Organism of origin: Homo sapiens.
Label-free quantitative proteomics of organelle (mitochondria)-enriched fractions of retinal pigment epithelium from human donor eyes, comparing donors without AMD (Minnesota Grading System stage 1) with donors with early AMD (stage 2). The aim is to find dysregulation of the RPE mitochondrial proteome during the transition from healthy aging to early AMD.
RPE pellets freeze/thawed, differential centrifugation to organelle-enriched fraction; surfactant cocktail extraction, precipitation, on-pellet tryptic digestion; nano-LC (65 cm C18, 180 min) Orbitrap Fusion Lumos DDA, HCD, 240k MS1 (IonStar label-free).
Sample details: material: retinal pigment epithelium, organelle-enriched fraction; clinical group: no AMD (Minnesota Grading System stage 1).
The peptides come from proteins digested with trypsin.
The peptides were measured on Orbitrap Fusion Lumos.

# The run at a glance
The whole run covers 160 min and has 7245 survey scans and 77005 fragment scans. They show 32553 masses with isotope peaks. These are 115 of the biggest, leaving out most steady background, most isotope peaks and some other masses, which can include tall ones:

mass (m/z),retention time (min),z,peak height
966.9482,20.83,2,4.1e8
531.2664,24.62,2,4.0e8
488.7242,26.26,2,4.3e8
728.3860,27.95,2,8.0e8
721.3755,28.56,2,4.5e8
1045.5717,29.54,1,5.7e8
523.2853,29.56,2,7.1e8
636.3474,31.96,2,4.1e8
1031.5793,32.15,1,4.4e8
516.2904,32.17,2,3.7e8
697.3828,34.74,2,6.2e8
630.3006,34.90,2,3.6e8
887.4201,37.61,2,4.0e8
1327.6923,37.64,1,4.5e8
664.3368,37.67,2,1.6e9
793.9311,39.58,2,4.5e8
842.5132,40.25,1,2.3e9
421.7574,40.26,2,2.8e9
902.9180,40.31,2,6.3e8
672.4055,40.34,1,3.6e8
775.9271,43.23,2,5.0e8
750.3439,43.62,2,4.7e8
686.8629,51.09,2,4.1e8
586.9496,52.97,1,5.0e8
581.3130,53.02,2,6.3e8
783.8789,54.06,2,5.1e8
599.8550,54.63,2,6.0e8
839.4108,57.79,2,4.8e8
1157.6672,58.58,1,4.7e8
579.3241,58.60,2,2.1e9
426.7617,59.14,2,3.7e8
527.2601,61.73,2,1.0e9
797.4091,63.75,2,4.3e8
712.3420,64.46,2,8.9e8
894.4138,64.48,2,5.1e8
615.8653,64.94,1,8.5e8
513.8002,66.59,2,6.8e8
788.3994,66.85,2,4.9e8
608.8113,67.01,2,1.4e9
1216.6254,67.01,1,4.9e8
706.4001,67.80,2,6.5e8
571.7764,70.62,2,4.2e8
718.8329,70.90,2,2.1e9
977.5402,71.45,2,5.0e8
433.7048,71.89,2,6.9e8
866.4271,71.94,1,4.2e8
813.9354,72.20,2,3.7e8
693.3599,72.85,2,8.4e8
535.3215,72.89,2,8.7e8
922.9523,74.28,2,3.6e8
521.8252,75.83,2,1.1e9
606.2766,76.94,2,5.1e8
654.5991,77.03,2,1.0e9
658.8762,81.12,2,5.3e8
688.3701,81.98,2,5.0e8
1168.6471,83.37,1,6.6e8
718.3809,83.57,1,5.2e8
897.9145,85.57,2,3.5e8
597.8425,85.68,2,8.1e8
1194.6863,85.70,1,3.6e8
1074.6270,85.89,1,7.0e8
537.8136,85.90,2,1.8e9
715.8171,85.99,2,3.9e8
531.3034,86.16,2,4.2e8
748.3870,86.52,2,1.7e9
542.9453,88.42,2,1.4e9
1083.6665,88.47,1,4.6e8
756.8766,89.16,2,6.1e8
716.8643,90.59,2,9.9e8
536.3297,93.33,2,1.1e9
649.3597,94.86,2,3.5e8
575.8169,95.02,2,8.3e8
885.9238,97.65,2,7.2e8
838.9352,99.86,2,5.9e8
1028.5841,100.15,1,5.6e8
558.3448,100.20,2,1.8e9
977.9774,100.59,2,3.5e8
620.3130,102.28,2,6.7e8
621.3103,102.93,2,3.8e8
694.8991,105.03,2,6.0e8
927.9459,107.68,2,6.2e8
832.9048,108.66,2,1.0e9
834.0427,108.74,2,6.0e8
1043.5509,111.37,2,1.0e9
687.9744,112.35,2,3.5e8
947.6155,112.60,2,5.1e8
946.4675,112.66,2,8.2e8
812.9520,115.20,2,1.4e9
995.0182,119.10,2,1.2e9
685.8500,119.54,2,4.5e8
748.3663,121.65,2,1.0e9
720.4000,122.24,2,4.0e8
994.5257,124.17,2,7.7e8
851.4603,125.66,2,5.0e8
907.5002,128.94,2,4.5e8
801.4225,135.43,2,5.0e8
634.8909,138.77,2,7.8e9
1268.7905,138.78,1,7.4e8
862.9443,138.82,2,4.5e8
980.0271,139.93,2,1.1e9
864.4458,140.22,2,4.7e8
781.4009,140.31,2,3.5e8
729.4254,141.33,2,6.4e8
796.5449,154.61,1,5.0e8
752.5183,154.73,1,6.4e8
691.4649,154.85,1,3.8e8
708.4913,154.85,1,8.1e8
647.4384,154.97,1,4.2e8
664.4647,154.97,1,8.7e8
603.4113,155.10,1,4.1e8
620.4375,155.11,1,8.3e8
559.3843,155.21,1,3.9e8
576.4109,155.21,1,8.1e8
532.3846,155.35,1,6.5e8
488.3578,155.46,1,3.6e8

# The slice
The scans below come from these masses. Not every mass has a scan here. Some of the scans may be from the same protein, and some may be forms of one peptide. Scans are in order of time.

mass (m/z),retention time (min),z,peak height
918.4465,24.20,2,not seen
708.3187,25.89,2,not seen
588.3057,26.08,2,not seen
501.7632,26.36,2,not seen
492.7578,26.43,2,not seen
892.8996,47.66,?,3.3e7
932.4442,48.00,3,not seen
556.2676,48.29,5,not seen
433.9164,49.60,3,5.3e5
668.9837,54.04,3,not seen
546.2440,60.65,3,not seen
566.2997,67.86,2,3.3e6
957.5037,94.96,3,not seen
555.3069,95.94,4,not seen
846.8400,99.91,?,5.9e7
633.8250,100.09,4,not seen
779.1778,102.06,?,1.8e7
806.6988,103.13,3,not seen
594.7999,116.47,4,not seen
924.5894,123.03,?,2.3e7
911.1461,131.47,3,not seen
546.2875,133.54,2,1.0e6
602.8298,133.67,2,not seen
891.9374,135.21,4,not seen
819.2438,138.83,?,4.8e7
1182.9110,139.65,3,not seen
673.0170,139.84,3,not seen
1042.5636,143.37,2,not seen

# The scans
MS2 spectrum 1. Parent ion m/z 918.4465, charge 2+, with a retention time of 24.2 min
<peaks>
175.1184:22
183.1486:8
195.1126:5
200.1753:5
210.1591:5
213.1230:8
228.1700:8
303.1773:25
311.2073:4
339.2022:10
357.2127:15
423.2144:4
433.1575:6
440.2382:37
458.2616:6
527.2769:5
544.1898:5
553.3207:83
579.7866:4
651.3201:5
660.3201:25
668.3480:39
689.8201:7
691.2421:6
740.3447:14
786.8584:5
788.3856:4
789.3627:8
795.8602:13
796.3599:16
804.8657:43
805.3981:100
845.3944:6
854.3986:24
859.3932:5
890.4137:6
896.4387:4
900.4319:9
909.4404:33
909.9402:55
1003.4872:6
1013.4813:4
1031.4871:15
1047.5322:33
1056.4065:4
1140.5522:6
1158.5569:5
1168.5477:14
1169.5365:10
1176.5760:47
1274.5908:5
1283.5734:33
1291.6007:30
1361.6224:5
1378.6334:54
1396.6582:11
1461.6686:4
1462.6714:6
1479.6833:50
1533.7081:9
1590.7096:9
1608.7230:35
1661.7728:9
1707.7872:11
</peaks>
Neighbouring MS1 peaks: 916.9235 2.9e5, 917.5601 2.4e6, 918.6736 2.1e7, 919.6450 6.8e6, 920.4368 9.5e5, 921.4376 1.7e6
Putative peptide: KVETSDEEIHDLHQR
P(correct): 99%
Peak assignments: 805.40 y6; 553.32 y4; 909.94 precursor-NH3 2+; 1378.63 y11; 1479.68 y12; 1176.58 y9; 804.87 y13 2+; 668.35 y5; 440.24 y3; 1608.72 y13; 909.44 precursor-H2O 2+; 1283.57 b11; 1047.53 y8; 1291.60 y10; 303.18 y2; 660.32 b6; 854.40 y14 2+; 175.12 y1; 796.36 y13-NH3 2+; 1031.49 b9; 357.21 b3; 740.34 y12 2+; 1168.55 b10; 795.86 y13-H2O 2+; 1707.79 y14; 1396.66 b12; 339.20 b3-H2O; 1533.71 b13; 1590.71 y13-H2O; 1661.77 b14; 228.17 b2; 789.36 b7; 689.82 y11 2+; 1140.55 a10; 1003.49 a9; 433.16 int ETSD; 458.26 b4; 845.39 y14-H2O 2+; 1462.67 y12-H2O isotope; 200.18 a2; 210.16 b2-H2O; 651.32 y5-NH3; 527.28 b5-H2O; 1158.56 y9-H2O; 788.39 y6-NH3; 579.79 y9-H2O 2+; 423.21 y3-NH3; 1461.67 y12-H2O; 1013.48 b9-H2O

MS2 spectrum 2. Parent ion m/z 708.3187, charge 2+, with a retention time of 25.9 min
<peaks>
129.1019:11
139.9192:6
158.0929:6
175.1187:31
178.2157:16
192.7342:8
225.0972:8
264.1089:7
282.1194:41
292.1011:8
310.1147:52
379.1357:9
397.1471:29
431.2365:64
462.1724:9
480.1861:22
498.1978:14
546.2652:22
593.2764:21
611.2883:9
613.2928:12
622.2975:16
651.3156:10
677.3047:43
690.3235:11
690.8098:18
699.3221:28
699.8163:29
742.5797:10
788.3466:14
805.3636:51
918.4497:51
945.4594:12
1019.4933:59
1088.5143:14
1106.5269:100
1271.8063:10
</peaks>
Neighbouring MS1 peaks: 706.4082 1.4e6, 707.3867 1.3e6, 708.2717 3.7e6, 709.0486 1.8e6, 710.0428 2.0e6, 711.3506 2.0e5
Putative peptide: DGHSTLQMDGAQR
P(correct): 99%
Peak assignments: 1106.53 y10; 431.24 y4; 1019.49 y9; 310.11 b3; 918.45 y8; 805.36 y7; 677.30 y6; 282.12 a3; 175.12 y1; 397.15 b4; 699.32 precursor-H2O 2+; 480.19 b5-H2O; 546.27 y5; 622.30 y11 2+; 1088.51 y10-H2O; 498.20 b5; 613.29 y11-H2O 2+; 379.14 b4-H2O; 292.10 b3-H2O; 225.10 int HS; 158.09 y1-NH3

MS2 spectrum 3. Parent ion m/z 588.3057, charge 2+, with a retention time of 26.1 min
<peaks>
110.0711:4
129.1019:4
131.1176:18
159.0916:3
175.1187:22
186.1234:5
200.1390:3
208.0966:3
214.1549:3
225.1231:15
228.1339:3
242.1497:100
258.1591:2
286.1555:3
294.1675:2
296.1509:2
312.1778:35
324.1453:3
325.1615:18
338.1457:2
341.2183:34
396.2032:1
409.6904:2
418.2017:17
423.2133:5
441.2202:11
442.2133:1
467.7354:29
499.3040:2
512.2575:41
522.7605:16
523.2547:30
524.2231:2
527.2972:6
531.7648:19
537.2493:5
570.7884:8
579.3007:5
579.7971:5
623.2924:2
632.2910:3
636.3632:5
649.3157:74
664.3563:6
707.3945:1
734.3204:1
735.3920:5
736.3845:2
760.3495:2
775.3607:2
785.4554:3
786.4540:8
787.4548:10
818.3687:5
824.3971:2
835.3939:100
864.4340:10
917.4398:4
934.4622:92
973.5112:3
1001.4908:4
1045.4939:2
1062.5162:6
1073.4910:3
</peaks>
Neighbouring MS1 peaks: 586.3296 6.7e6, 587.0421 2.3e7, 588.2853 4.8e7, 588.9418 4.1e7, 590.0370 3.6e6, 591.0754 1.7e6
Putative peptide: IQVWHAEHR
P(correct): 99%
Peak assignments: 835.39 y6; 242.15 b2; 934.46 y7; 649.32 y5; 512.26 y4; 312.18 y2; 341.22 b3; 523.25 y8-NH3 2+; 467.74 y7 2+; 175.12 y1; 531.76 y8 2+; 325.16 y5 2+; 418.20 y6 2+; 522.76 y8-H2O 2+; 225.12 b2-NH3; 441.22 y3; 864.43 b7; 664.36 b5; 1062.52 y8; 527.30 b4; 818.37 y6-NH3; 579.80 precursor-NH3 2+; 636.36 a5; 735.39 b6; 579.30 precursor-H2O 2+; 423.21 y3-H2O; 110.07 Imm-H; 917.44 y7-NH3; 1001.49 b8; 159.09 Imm-W; 200.14 int QV-CO; 228.13 int QV; 214.15 a2; 286.16 int VW; 632.29 y5-NH3; 324.15 int WH; 409.69 y6-NH3 2+; 1045.49 y8-NH3; 258.16 int VW-CO; 499.30 a4; 296.15 int WH-CO; 338.15 int HAE; 294.17 y2-H2O; 524.22 int WHAE; 707.39 a6

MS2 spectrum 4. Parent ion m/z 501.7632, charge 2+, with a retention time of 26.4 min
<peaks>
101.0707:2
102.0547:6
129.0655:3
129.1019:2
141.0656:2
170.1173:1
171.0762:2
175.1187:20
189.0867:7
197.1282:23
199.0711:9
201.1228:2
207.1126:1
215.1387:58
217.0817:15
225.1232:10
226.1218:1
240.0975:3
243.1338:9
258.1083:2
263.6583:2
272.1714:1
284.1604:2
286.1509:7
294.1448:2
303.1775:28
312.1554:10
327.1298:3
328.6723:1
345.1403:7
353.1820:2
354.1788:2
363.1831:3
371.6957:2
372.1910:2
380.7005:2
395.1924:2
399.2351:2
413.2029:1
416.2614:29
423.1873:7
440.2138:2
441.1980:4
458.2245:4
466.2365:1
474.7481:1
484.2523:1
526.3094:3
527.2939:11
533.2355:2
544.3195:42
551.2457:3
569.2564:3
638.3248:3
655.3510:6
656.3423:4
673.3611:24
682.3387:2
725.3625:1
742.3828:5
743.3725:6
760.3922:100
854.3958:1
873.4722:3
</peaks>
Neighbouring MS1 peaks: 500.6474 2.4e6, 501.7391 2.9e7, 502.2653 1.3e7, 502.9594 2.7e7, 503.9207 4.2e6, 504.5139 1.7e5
Putative peptide: ELSEQIQR
P(correct): 99%
Peak assignments: 760.39 y6; 215.14 a2; 544.32 y4; 416.26 y3; 303.18 y2; 673.36 y5; 175.12 y1; 217.08 int SE; 527.29 y4-NH3; 225.12 b2-H2O; 312.16 b3-H2O; 199.07 int SE-H2O; 243.13 b2; 345.14 int SEQ; 189.09 int SE-CO; 286.15 y2-NH3; 655.35 y5-H2O; 102.05 a1; 743.37 y6-NH3; 742.38 y6-H2O; 441.20 b4-H2O; 458.22 int LSEQ; 327.13 int SEQ-H2O; 569.26 b5-H2O; 873.47 y7; 526.31 y4-H2O; 240.10 int EQ-H2O; 258.11 int EQ; 372.19 y6-NH3 2+; 399.24 y3-NH3; 101.07 Imm-Q; 380.70 y6 2+; 371.70 y6-H2O 2+; 682.34 b6-H2O; 201.12 int LS; 328.67 y5-NH3 2+

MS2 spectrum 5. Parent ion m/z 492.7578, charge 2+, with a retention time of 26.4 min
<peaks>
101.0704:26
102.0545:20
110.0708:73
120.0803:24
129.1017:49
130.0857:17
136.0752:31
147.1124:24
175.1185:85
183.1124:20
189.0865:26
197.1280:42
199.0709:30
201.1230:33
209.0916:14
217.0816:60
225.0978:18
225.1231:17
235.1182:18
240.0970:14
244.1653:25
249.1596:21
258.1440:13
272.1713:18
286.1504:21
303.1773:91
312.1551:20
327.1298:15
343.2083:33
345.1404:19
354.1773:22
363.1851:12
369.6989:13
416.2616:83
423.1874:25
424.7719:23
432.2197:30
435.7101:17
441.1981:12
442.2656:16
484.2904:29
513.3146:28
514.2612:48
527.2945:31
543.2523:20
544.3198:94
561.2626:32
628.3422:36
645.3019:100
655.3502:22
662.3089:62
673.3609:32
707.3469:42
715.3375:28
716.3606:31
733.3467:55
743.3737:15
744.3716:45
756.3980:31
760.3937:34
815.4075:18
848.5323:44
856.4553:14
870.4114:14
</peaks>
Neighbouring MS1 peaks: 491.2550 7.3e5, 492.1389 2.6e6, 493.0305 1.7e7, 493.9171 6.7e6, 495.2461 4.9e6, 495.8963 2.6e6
Against scan 4, the neutral mass is about 18.01 Da lighter. The peaks in common include that scan's y1, y2, y3, y4, y5 and y6. Moved by the same mass: scan 4's b2 to 225.12.
Putative peptide: (pyro)-ELSEQIQR
P(correct): 75%
Peak assignments: 544.32 y4; 303.18 y2; 175.12 y1; 416.26 y3; 197.13 a2; 760.39 y6; 673.36 y5; 527.29 y4-NH3; 101.07 Imm-Q; 423.19 b4-H2O; 655.35 y5-H2O; 286.15 y2-NH3; 312.16 b3; 102.05 Imm-E; 345.14 int SEQ; 225.12 b2; 743.37 y6-NH3; 327.13 int SEQ-H2O; 856.46 y7-NH3; 441.20 b4

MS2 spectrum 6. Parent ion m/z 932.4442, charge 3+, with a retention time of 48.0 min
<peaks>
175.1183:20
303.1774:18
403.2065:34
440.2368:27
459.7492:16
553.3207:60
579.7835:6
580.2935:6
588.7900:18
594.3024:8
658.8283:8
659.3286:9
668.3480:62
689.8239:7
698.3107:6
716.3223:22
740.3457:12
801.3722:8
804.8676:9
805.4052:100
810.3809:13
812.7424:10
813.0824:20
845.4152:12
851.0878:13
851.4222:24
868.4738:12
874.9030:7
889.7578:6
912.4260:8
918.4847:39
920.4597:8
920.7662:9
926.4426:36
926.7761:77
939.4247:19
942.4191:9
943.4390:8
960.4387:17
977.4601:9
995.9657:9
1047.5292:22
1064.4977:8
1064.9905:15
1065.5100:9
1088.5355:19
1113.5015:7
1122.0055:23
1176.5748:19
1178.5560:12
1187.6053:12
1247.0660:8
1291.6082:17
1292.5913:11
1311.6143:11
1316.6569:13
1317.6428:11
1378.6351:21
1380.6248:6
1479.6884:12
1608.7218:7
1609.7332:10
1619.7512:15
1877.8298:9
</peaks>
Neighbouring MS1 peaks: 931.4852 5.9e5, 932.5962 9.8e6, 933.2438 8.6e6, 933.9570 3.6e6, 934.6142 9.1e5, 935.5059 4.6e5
Against scan 1, the neutral mass is about 959.43 Da heavier. Recurring here: that scan's y9, y10, y11, y11 2+, y12, y12 2+, y13 and y13 2+. Moved by the same mass: that scan's b2 to 1187.61 (b10 here), b3 to 1316.66 (b11 here), b6 to 1619.75 (b14 here).
Putative peptide: EDDSIRPFKVETSDEEIHDLHQR
P(correct): 99%
Peak assignments: 805.41 y6; 926.78 precursor-NH3 3+; 668.35 y5; 553.32 y4; 918.48 y7; 926.44 precursor-H2O 3+; 403.21 y6 2+; 440.24 y3; 851.42 y21 3+ isotope; 1122.01 b19 2+; 716.32 b6; 1047.53 y8; 1378.64 y11; 175.12 y1; 813.08 y20 3+ isotope; 1088.54 b9; 939.42 b16 2+; 1176.57 y9; 303.18 y2; 588.79 y9 2+; 1291.61 y10; 960.44 b8; 459.75 y7 2+; 1064.99 b18 2+ isotope; 1619.75 b14; 810.38 b14 2+; 851.09 y21 3+; 1316.66 b11; 1479.69 y12; 1178.56 b20 2+; 740.35 y12 2+; 1187.61 b10; 1609.73 y13 isotope; 812.74 y20 3+; 1877.83 b16; 804.87 y13 2+; 995.97 b17 2+; 659.33 b11 2+ isotope; 1247.07 b21 2+; 1064.50 b18 2+; 594.30 b10 2+; 801.37 b14-H2O 2+; 658.83 b11 2+; 1608.72 y13; 874.90 b15 2+; 1113.50 b19-NH3 2+; 689.82 y11 2+; 579.78 y9-H2O 2+; 698.31 b6-H2O

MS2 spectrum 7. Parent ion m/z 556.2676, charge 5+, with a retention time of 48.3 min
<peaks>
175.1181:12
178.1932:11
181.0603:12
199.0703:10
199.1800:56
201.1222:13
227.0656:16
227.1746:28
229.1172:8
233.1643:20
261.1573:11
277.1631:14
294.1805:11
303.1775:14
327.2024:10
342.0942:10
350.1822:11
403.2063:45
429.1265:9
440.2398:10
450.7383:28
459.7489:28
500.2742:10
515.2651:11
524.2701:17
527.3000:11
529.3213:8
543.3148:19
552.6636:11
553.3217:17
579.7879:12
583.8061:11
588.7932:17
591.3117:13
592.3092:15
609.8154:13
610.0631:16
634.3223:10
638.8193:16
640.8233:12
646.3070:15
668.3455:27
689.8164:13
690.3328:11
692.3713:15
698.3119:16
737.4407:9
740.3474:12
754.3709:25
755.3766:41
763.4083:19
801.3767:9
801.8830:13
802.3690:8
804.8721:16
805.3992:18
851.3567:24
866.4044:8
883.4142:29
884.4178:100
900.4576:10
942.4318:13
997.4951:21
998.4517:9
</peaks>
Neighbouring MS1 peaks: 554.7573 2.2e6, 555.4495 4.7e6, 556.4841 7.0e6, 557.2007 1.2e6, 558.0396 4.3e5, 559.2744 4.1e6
Relative to scan 6, this peptide measures about 18.01 Da lighter. The peaks in common include scan 6's y5, y6, y6 2+, y7 2+, y9 2+, y11 2+, y12 2+ and y13 2+. Moved by the same mass, divided by the ion's charge: that scan's b6 to 698.31, b8 to 942.43, b14 2+ to 801.38.
Putative peptide: (pyro)-EDDSIRPFKVETSDEEIHDLHQR
P(correct): 75%
Peak assignments: 403.21 y6 2+; 450.74 y7-H2O 2+; 459.75 y7 2+; 668.35 y5; 805.40 y6; 553.32 y4; 588.79 y9 2+; 524.27 y8 2+; 227.07 b2; 698.31 b6; 804.87 y13 2+; 646.31 y10 2+; 303.18 y2; 277.16 y4 2+; 942.43 b8; 801.88 b14 2+ isotope; 689.82 y11 2+; 175.12 y1; 740.35 y12 2+; 640.82 b11-H2O 2+; 579.79 y9-H2O 2+; 515.27 y8-H2O 2+; 552.66 precursor-H2O 5+; 199.07 a2; 440.24 y3; 342.09 b3; 429.13 b4; 801.38 b14 2+; 529.32 int RPFK

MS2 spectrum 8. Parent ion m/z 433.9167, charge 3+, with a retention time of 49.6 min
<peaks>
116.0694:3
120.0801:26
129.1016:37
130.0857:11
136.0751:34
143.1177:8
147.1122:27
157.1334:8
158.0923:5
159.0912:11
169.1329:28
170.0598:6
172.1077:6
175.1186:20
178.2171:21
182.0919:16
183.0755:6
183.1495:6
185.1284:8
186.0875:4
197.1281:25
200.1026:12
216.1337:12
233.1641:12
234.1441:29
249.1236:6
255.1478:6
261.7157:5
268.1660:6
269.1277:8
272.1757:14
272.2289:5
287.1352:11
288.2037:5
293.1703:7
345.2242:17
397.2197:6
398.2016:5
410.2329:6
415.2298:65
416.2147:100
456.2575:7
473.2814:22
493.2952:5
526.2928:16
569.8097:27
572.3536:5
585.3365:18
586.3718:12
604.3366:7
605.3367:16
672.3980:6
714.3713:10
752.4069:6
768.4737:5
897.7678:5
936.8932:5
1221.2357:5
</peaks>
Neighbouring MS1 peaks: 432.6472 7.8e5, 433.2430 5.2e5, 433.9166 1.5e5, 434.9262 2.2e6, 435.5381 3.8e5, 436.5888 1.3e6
Putative peptide: KNALASEIQGLR
P(correct): 99%
Peak assignments: 473.28 y4; 175.12 y1; 585.34 b6; 345.22 y3; 586.37 y5; 714.37 b7; 293.17 b6 2+; 456.26 y4-NH3; 410.23 b4-NH3; 288.20 y2; 158.09 y1-NH3

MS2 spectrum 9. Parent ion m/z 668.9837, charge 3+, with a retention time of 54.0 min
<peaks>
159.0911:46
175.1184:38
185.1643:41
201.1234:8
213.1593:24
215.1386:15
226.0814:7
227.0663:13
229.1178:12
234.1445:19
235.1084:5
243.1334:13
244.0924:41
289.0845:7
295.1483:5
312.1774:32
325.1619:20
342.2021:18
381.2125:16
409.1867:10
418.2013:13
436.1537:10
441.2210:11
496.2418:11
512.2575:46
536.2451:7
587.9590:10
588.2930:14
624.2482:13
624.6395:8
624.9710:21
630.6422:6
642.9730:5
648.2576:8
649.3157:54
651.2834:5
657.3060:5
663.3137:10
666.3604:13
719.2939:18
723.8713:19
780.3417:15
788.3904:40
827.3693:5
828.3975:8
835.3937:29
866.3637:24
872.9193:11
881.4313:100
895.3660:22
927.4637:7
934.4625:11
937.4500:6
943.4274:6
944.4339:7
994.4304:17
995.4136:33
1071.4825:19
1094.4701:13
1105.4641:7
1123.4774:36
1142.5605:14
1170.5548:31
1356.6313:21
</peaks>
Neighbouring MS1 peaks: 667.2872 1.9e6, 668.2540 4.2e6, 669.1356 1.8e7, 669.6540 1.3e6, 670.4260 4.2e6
Against scan 3, the neutral mass is about 829.33 Da heavier. Shared peaks include scan 3's y2, y3, y4, y5, y5 2+, y6, y6 2+ and y7. Shifted by that mass: that scan's b2 to 1071.48 (b8 here), b3 to 1170.55 (b9 here), b4 to 1356.63 (b10 here).
Putative peptide: DQWEDRIQVWHAEHR
P(correct): 99%
Peak assignments: 881.43 y13 2+; 649.32 y5; 512.26 y4; 159.09 Imm-W; 244.09 b2; 788.39 y12 2+; 175.12 y1; 312.18 y2; 1170.55 b9; 835.39 y6; 1356.63 b10; 325.16 y5 2+; 1071.48 b8; 723.87 y11 2+; 1142.56 a9; 588.29 y13 3+ isotope; 227.07 b2-NH3; 666.36 y10 2+; 418.20 y6 2+; 872.92 y13-NH3 2+; 934.46 y7; 441.22 y3; 663.31 precursor-NH3 3+; 587.96 y13 3+; 536.25 b8 2+; 226.08 b2-H2O; 944.43 b7 isotope; 630.64 y14 3+; 943.43 b7; 295.15 y2-NH3

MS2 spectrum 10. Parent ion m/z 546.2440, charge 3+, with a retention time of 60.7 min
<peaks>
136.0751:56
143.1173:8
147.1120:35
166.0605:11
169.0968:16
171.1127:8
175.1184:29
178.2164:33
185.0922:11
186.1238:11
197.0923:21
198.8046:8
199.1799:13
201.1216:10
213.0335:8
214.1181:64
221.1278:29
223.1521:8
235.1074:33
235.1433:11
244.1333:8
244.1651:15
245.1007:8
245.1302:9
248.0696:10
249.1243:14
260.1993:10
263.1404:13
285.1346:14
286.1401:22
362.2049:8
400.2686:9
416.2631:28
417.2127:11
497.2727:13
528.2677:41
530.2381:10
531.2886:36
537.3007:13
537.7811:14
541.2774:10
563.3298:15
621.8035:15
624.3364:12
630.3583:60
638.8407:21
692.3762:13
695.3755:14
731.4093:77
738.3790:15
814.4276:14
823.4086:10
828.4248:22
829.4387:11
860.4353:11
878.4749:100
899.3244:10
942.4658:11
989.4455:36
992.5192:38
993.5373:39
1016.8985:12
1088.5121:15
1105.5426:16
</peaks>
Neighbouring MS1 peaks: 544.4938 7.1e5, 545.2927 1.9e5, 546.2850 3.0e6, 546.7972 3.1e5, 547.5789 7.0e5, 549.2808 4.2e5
Putative peptide: SC(cam)FHYGFNSNYLK
P(correct): 98%
Peak assignments: 136.08 Imm-Y; 147.11 y1; 1105.54 y9; 1088.51 y9-NH3; 621.80 y10 2+; 738.38 y6; 537.30 y4; 624.34 y5; 942.47 y8; 248.07 b2; 260.20 y2

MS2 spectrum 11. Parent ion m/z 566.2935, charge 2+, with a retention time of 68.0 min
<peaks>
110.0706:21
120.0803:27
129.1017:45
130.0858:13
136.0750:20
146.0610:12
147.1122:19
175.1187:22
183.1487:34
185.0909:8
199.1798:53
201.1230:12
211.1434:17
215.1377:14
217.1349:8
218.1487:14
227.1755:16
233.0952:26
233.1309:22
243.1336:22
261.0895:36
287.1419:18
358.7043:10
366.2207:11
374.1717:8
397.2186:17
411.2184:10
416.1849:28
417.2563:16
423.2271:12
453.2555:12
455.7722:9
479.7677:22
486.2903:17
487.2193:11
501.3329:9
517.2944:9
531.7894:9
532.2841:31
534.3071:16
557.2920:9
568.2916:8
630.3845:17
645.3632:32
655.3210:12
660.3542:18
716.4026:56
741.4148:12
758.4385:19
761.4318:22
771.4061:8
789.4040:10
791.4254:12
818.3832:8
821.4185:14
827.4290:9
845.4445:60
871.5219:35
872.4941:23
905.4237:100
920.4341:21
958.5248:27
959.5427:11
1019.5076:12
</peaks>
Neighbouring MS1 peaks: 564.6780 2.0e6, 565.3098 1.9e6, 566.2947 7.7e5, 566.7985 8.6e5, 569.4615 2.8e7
Putative peptide: (ac)-MLEAIDKNR
P(correct): 99%
Peak assignments: 845.44 y7; 716.40 y6; 645.36 y5; 532.28 y4; 416.18 b3; 958.52 y8; 175.12 y1; 479.77 y8 2+; 287.14 b2; 417.26 y3; 423.23 y7 2+; 146.06 a1; 487.22 b4; 358.70 y6 2+; 557.29 precursor-H2O 2+; 827.43 y7-H2O
Likely co-fragmented peptide: MELQEIQLK, charge 2, m/z 566.31; its peaks: 147.11 y1; 261.09 b2; 374.17 b3; 630.38 y5; 758.44 y6; 871.52 y7

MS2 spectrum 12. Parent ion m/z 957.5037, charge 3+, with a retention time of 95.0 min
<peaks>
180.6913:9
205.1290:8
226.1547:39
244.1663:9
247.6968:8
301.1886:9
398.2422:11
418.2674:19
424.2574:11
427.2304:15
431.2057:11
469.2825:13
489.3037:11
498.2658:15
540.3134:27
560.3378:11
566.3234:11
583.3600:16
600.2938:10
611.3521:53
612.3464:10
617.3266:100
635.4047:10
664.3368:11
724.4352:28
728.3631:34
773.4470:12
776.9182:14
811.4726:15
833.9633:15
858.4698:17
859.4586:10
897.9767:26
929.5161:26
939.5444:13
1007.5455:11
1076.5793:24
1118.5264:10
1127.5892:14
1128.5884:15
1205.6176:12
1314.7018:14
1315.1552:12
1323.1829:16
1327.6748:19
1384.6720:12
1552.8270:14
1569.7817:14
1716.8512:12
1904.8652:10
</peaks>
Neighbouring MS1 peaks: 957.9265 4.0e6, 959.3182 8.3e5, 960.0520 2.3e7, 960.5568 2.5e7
Putative peptide: PKPINVRVTTMDAELEFAIQPNTTGK
P(correct): 90%
Peak assignments: 617.33 y6; 226.15 b2; 728.36 y7-NH3; 929.52 y9; 897.98 b16 2+; 1076.58 y10; 858.47 y8; 1323.18 y24 2+; 1127.59 b20 2+; 1552.83 b14; 776.92 b14 2+; 1205.62 y11; 424.26 int PINV; 600.29 y6-NH3

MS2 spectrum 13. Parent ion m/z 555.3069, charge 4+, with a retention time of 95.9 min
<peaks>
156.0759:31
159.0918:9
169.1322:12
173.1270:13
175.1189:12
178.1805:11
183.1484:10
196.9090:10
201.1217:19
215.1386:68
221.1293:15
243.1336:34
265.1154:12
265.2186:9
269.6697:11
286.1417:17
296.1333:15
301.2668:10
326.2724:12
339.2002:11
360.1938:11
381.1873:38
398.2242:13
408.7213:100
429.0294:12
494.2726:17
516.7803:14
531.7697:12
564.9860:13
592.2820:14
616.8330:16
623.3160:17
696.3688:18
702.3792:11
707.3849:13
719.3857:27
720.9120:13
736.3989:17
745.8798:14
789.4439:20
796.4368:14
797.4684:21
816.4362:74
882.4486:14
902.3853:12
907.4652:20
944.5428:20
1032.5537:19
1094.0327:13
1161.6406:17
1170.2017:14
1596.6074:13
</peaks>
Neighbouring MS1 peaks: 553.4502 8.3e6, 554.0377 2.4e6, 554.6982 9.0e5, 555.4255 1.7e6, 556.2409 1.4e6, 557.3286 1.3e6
Putative peptide: IEGLDIHFIHVKPPQLPAGH
P(correct): 99%
Peak assignments: 408.72 y8 2+; 816.44 y8; 215.14 a2; 381.19 y4; 243.13 b2; 156.08 y1; 719.39 y7; 944.54 y9; 789.44 y14 2+; 907.47 b8-H2O; 286.14 int GLD; 494.27 y5; 720.91 y13 2+; 702.38 y19 3+; 360.19 y7 2+; 339.20 int PQL

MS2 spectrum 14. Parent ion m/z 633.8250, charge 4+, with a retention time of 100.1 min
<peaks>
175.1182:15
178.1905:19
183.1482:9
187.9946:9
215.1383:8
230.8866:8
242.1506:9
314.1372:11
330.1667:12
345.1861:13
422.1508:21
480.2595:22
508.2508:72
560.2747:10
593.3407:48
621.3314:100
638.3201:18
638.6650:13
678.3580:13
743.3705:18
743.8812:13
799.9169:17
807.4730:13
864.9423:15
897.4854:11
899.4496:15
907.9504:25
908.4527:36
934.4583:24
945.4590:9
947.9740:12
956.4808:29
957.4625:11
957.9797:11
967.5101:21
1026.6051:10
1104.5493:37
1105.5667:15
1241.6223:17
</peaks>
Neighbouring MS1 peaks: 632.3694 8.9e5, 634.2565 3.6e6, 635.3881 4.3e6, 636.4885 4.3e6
Putative peptide: RTSYLPSEIMLHHC(cam)FASLLTR
P(correct): 99%
Peak assignments: 621.33 b5; 508.25 b4; 593.34 a5; 1104.55 y9; 908.45 y15 2+ isotope; 956.48 y16 2+; 907.95 y15 2+; 934.46 b8; 967.51 y8; 743.37 y12 2+; 799.92 y13 2+; 1241.62 y10; 175.12 y1; 899.45 y15-NH3 2+; 807.47 y7; 345.19 b3; 947.97 y16-NH3 2+; 330.17 int SEI; 215.14 int LT

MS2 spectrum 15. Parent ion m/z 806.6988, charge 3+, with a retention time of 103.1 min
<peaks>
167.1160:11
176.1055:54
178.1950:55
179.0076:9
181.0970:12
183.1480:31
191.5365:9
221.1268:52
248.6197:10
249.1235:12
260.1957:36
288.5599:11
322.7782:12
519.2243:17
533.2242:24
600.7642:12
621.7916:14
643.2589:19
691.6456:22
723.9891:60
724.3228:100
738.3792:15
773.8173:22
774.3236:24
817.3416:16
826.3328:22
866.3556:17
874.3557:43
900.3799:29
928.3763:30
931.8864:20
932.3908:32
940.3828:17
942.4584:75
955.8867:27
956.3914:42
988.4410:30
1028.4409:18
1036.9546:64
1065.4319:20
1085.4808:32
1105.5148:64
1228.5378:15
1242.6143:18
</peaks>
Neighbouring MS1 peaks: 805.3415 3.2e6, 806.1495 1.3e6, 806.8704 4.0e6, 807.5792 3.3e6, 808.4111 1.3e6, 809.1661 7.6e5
Putative peptide: FTPPLED(-h2o)SC(cam)FHYGFNSNYLK
P(correct): 25%
Close rivals: FTPPLEDS(-h2o)C(cam)FHYGFNSNYLK, 10%
The doubt is over which residue is modified.
Peak assignments (best match): 724.32 y18 3+ isotope; 942.46 y8; 1036.95 y17 2+; 1105.51 y9; 723.99 y18 3+; 221.13 a2; 260.20 y2; 1085.48 y18 2+; 932.39 b16-H2O 2+; 988.44 y16 2+; 931.89 y15 2+; 1028.44 y17-NH3 2+; 1242.61 y10; 738.38 y6; 621.79 y10 2+; 249.12 b2

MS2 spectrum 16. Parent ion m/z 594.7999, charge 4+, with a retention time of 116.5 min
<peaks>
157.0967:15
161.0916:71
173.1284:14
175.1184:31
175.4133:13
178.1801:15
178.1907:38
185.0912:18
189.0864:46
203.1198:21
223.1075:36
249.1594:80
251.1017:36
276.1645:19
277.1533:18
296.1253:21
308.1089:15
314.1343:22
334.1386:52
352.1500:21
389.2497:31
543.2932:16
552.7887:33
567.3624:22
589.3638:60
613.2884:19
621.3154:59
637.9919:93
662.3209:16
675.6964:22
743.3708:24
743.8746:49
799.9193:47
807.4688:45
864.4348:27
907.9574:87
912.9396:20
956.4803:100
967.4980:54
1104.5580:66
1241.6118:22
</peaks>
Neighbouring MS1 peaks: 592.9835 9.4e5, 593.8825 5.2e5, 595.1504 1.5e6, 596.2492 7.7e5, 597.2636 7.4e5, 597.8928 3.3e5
Compared with scan 14, the neutral mass is about 156.10 Da lighter. The peaks in common include scan 14's y7, y8, y9, y10, y12 2+, y13 2+, y15 2+ and y16 2+. Shifted by that mass: scan 14's b3 to 189.09 (b2 here), b4 to 352.15 (b3 here).
Putative peptide: TSYLPSEIMLHHC(cam)FASLLTR
P(correct): 99%
Peak assignments: 956.48 y16 2+; 637.99 y16 3+; 907.96 y15 2+; 249.16 int YL-CO; 161.09 a2; 1104.56 y9; 589.36 y5; 621.32 y10 2+; 967.50 y8; 334.14 b3-H2O; 799.92 y13 2+; 189.09 b2; 807.47 y7; 223.11 int SY-CO; 251.10 int SY; 552.79 y9 2+; 389.25 y3; 175.12 y1; 864.43 y14 2+; 743.37 y12 2+; 1241.61 y10; 314.13 int PSE; 352.15 b3; 296.13 int PSE-H2O; 276.16 y2; 185.09 int PS; 277.15 int YL; 157.10 int PS-CO

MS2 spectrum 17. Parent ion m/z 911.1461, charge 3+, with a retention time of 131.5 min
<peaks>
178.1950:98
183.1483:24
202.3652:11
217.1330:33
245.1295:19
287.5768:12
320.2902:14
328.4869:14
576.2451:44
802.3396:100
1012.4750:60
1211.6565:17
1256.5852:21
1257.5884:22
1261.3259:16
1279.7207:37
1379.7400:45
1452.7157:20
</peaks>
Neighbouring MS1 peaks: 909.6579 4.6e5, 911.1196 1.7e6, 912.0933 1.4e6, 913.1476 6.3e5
Putative peptide: SSKAVVHGILMGVPVPFPIPEPDGC(cam)K
P(correct): 60%
Peak assignments: 802.34 y7; 1012.48 y9; 576.25 y5; 1279.72 b13; 1257.59 y11 isotope; 1256.59 y11; 1452.72 y13; 245.13 int LM

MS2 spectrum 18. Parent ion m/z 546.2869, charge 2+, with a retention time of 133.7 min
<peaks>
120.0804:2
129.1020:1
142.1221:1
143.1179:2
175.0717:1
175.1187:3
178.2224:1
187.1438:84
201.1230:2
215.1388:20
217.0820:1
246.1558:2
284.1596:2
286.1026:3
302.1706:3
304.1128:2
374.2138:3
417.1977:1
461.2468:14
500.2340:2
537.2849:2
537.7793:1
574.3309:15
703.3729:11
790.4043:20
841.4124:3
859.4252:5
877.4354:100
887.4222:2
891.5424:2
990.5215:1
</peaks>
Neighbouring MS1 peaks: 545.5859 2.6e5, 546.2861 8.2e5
Putative peptide: TLSSELSQAR
P(correct): 99%
Peak assignments: 877.44 y8; 187.14 a2; 790.40 y7; 215.14 b2; 574.33 y5; 461.25 y4; 703.37 y6; 859.43 y8-H2O; 175.12 y1; 374.21 y3; 302.17 b3; 286.10 int SSE-H2O; 537.28 precursor-H2O 2+; 246.16 y2; 284.16 b3-H2O; 304.11 int SSE; 500.23 b5-H2O; 201.12 int LS; 175.07 int SS; 537.78 precursor-NH3 2+; 990.52 y9; 217.08 int SE; 417.20 int LSSE

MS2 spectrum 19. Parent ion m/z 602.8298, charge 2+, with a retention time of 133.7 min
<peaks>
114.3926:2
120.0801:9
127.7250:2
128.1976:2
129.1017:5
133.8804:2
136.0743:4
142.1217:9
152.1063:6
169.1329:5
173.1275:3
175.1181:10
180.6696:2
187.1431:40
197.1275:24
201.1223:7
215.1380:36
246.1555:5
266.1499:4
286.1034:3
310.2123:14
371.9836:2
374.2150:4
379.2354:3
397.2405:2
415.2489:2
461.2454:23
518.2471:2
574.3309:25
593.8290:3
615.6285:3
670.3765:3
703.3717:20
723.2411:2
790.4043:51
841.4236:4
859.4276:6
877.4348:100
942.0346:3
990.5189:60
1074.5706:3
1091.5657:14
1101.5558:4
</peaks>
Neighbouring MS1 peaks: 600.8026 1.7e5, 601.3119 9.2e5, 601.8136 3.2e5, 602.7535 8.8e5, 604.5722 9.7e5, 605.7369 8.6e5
Compared with scan 18, the neutral mass is about 113.09 Da heavier. Recurring here: that scan's y2, y3, y4, y5, y6, y7, y8 and y9.
Putative peptide: LTLSSELSQAR
P(correct): 99%
Peak assignments: 877.43 y8; 990.52 y9; 790.40 y7; 187.14 a2; 215.14 b2; 574.33 y5; 197.13 b2-H2O; 461.25 y4; 703.37 y6; 310.21 b3-H2O; 1091.57 y10; 175.12 y1; 201.12 int LS; 859.43 y8-H2O; 246.16 y2; 374.22 y3; 173.13 int LS-CO; 593.83 precursor-H2O 2+; 397.24 b4-H2O

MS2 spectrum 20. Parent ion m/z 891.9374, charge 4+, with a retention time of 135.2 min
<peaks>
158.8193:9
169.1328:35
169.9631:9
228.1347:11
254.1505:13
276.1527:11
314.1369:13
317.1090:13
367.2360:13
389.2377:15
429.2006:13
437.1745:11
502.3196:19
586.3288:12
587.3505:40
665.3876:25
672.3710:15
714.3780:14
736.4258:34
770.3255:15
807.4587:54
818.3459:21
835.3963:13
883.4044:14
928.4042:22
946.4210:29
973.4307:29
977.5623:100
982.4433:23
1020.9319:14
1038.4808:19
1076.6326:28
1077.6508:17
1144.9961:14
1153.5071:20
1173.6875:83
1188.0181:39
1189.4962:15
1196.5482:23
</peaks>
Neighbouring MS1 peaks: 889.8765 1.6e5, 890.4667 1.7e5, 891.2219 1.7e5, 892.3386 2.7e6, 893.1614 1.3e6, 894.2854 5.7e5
Putative peptide: ESGYMHIQC(cam)TKPDTVGSALNDSPVGLAAYILEK
P(correct): 90%
Peak assignments: 977.56 y9; 1173.69 y11; 807.46 y7; 587.35 y11 2+; 1188.02 b22-NH3 2+; 736.43 y6; 946.42 b8; 973.43 b18-NH3 2+; 1076.63 y10; 665.39 y5; 1196.55 b22 2+; 928.40 b8-H2O; 818.35 b7; 1038.48 b19 2+; 502.32 y4; 1189.50 b10-H2O; 389.24 y3; 314.14 int PDT; 367.24 int PVGL; 317.11 int NDS; 254.15 int PVG; 276.15 y2; 437.17 b4; 228.13 int LN

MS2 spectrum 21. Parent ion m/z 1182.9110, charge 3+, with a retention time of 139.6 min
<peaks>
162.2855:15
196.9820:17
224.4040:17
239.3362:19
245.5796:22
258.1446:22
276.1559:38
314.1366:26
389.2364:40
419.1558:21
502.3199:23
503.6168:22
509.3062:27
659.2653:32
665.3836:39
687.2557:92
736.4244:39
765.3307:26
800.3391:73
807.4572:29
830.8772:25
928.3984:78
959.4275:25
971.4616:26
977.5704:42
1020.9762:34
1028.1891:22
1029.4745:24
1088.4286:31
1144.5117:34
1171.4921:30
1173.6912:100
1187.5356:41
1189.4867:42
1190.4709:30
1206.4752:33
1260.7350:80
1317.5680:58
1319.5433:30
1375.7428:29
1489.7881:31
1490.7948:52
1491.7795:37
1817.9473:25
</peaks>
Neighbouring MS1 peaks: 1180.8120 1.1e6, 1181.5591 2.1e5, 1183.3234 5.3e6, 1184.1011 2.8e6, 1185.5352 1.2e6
Against scan 20, this peptide measures about 18.01 Da lighter. Recurring here: that scan's y2, y3, y4, y5, y6, y7, y9 and y11. Shifted by that mass, divided by the ion's charge: scan 20's b4 to 419.16, b7 to 800.34, b8 to 928.40, b19 2+ to 1029.47, b22 2+ to 1187.54.
Putative peptide: (pyro)-ESGYMHIQC(cam)TKPDTVGSALNDSPVGLAAYILEK
P(correct): 65%
Peak assignments: 1173.69 y11; 687.26 b6; 1260.74 y12; 928.40 b8; 800.34 b7; 1317.57 b11; 1490.79 y14 isotope; 977.57 y9; 1189.49 b10; 1187.54 b22 2+; 389.24 y3; 736.42 y6; 665.38 y5; 276.16 y2; 1020.98 b19-NH3 2+; 659.27 a6; 1088.43 b9; 1489.79 y14; 807.46 y7; 1375.74 y13; 509.31 int PVGLAA; 765.33 b13 2+; 314.14 int PDT; 1817.95 y18; 1029.47 b19 2+; 502.32 y4; 258.14 y2-H2O; 419.16 b4

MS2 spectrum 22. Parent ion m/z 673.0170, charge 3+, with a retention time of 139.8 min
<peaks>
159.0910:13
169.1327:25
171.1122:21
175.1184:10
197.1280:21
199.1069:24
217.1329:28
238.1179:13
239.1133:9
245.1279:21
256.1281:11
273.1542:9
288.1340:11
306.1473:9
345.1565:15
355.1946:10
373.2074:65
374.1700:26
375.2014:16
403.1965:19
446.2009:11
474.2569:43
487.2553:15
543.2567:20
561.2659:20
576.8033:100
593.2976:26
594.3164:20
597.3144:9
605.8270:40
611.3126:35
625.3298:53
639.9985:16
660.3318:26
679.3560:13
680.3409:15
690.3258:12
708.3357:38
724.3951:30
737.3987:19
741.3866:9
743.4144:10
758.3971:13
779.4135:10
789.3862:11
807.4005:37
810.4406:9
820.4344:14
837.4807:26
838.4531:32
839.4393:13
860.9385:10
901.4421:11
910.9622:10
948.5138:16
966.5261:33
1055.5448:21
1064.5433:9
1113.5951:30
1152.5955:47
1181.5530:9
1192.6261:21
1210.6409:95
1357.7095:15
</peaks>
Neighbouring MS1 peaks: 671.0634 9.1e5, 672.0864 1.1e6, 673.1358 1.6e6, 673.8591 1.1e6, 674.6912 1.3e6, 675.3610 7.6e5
Putative peptide: VPTGFSAFPFELLHTPEK
P(correct): 99%
Peak assignments: 1210.64 y10; 373.21 y3; 474.26 y4; 605.83 y10 2+; 807.40 b8; 611.31 y5; 966.53 y8; 1113.60 y9; 724.40 y6; 217.13 int FP-CO; 374.17 int PFE; 593.30 y5-H2O; 660.33 b7; 837.48 y7; 169.13 a2; 199.11 int PT; 1192.63 y10-H2O; 245.13 int FP; 197.13 b2; 171.11 int PT-CO; 561.27 int PTGFSA; 737.40 int PFELLH; 403.20 int PTGF; 640.00 y17 3+; 948.51 y8-H2O; 1357.71 y11; 487.26 int PFEL; 679.36 y11 2+; 238.12 int PTG-H2O; 758.40 y13 2+; 789.39 b8-H2O; 256.13 int PTG; 355.19 b4; 910.96 y16 2+; 597.31 y10-NH3 2+; 239.11 int HT

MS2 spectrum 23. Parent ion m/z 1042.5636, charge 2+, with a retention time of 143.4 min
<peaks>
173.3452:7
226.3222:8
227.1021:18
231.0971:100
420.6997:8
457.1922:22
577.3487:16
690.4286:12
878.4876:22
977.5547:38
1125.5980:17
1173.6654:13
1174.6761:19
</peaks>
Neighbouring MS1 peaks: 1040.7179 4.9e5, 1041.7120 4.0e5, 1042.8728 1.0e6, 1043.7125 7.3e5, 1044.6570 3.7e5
Putative peptide: AVVHGILMGVPVPFPIPEPD
P(correct): 90%
Peak assignments: 231.10 y2; 977.55 b10; 878.49 b9; 457.19 y4; 1174.68 b12 isotope; 227.10 int PE; 577.35 b6; 1173.67 b12; 690.43 b7

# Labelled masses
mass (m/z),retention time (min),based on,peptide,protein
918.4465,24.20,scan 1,KVETSDEEIHDLHQR,EPHX1
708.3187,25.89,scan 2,DGHSTLQMDGAQR,KCNJ13
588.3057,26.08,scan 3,IQVWHAEHR,EZR
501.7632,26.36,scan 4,ELSEQIQR,EZR
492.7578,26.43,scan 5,(pyro)-ELSEQIQR (uncertain),"EZR, if the peptide is right"
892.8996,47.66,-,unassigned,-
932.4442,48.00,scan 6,EDDSIRPFKVETSDEEIHDLHQR,EPHX1
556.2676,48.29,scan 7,(pyro)-EDDSIRPFKVETSDEEIHDLHQR (uncertain),"EPHX1, if the peptide is right"
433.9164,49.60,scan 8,KNALASEIQGLR,MPDZ
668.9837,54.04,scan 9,DQWEDRIQVWHAEHR,EZR
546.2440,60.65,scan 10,SC(cam)FHYGFNSNYLK,EPHX1
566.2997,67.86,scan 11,(ac)-MLEAIDKNR,MPDZ
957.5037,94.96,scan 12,PKPINVRVTTMDAELEFAIQPNTTGK,EZR (or a close relative)
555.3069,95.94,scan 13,IEGLDIHFIHVKPPQLPAGH,EPHX1
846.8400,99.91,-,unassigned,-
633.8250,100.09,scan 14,RTSYLPSEIMLHHC(cam)FASLLTR,KCNJ13
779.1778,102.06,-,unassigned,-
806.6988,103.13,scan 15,FTPPLED(-h2o)SC(cam)FHYGFNSNYLK (only a guess),"EPHX1, if the peptide is right"
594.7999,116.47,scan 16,TSYLPSEIMLHHC(cam)FASLLTR,KCNJ13
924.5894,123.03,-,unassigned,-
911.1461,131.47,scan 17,SSKAVVHGILMGVPVPFPIPEPDGC(cam)K (uncertain),"NPC2, if the peptide is right"
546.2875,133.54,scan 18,TLSSELSQAR,EZR
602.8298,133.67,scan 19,LTLSSELSQAR,EZR
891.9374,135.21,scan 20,ESGYMHIQC(cam)TKPDTVGSALNDSPVGLAAYILEK,EPHX1
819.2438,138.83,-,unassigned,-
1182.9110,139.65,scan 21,(pyro)-ESGYMHIQC(cam)TKPDTVGSALNDSPVGLAAYILEK (uncertain),"EPHX1, if the peptide is right"
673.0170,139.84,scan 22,VPTGFSAFPFELLHTPEK,EPHX1
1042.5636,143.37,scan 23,AVVHGILMGVPVPFPIPEPD,NPC2

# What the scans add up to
- Scans 1, 6, 10, 13, 20 and 22: 6 peptides of Epoxide hydrolase 1 (EPHX1, P07099). These scans cover residues 44-66, 79-91, 120-139, 296-328 and 394-411 of its 455 residues. Scans 7, 15 and 21 may belong here too.
- Scans 2, 14 and 16: 3 peptides of Inward rectifier potassium channel 13 (KCNJ13, O60928). These scans cover residues 24-36 and 285-305 of its 360 residues.
- Scans 3, 4, 9, 12, 18 and 19: 6 peptides of Ezrin (EZR, P15311). These scans cover residues 2-27, 166-180, 364-371 and 532-542 of its 586 residues. 1 of the peptides could also come from a close relative. Scan 5 may belong here too.
- Scans 8 and 11: 2 peptides of Multiple PDZ domain protein (MPDZ, O75970). These scans cover residues 1-9 and 1850-1861 of its 2070 residues.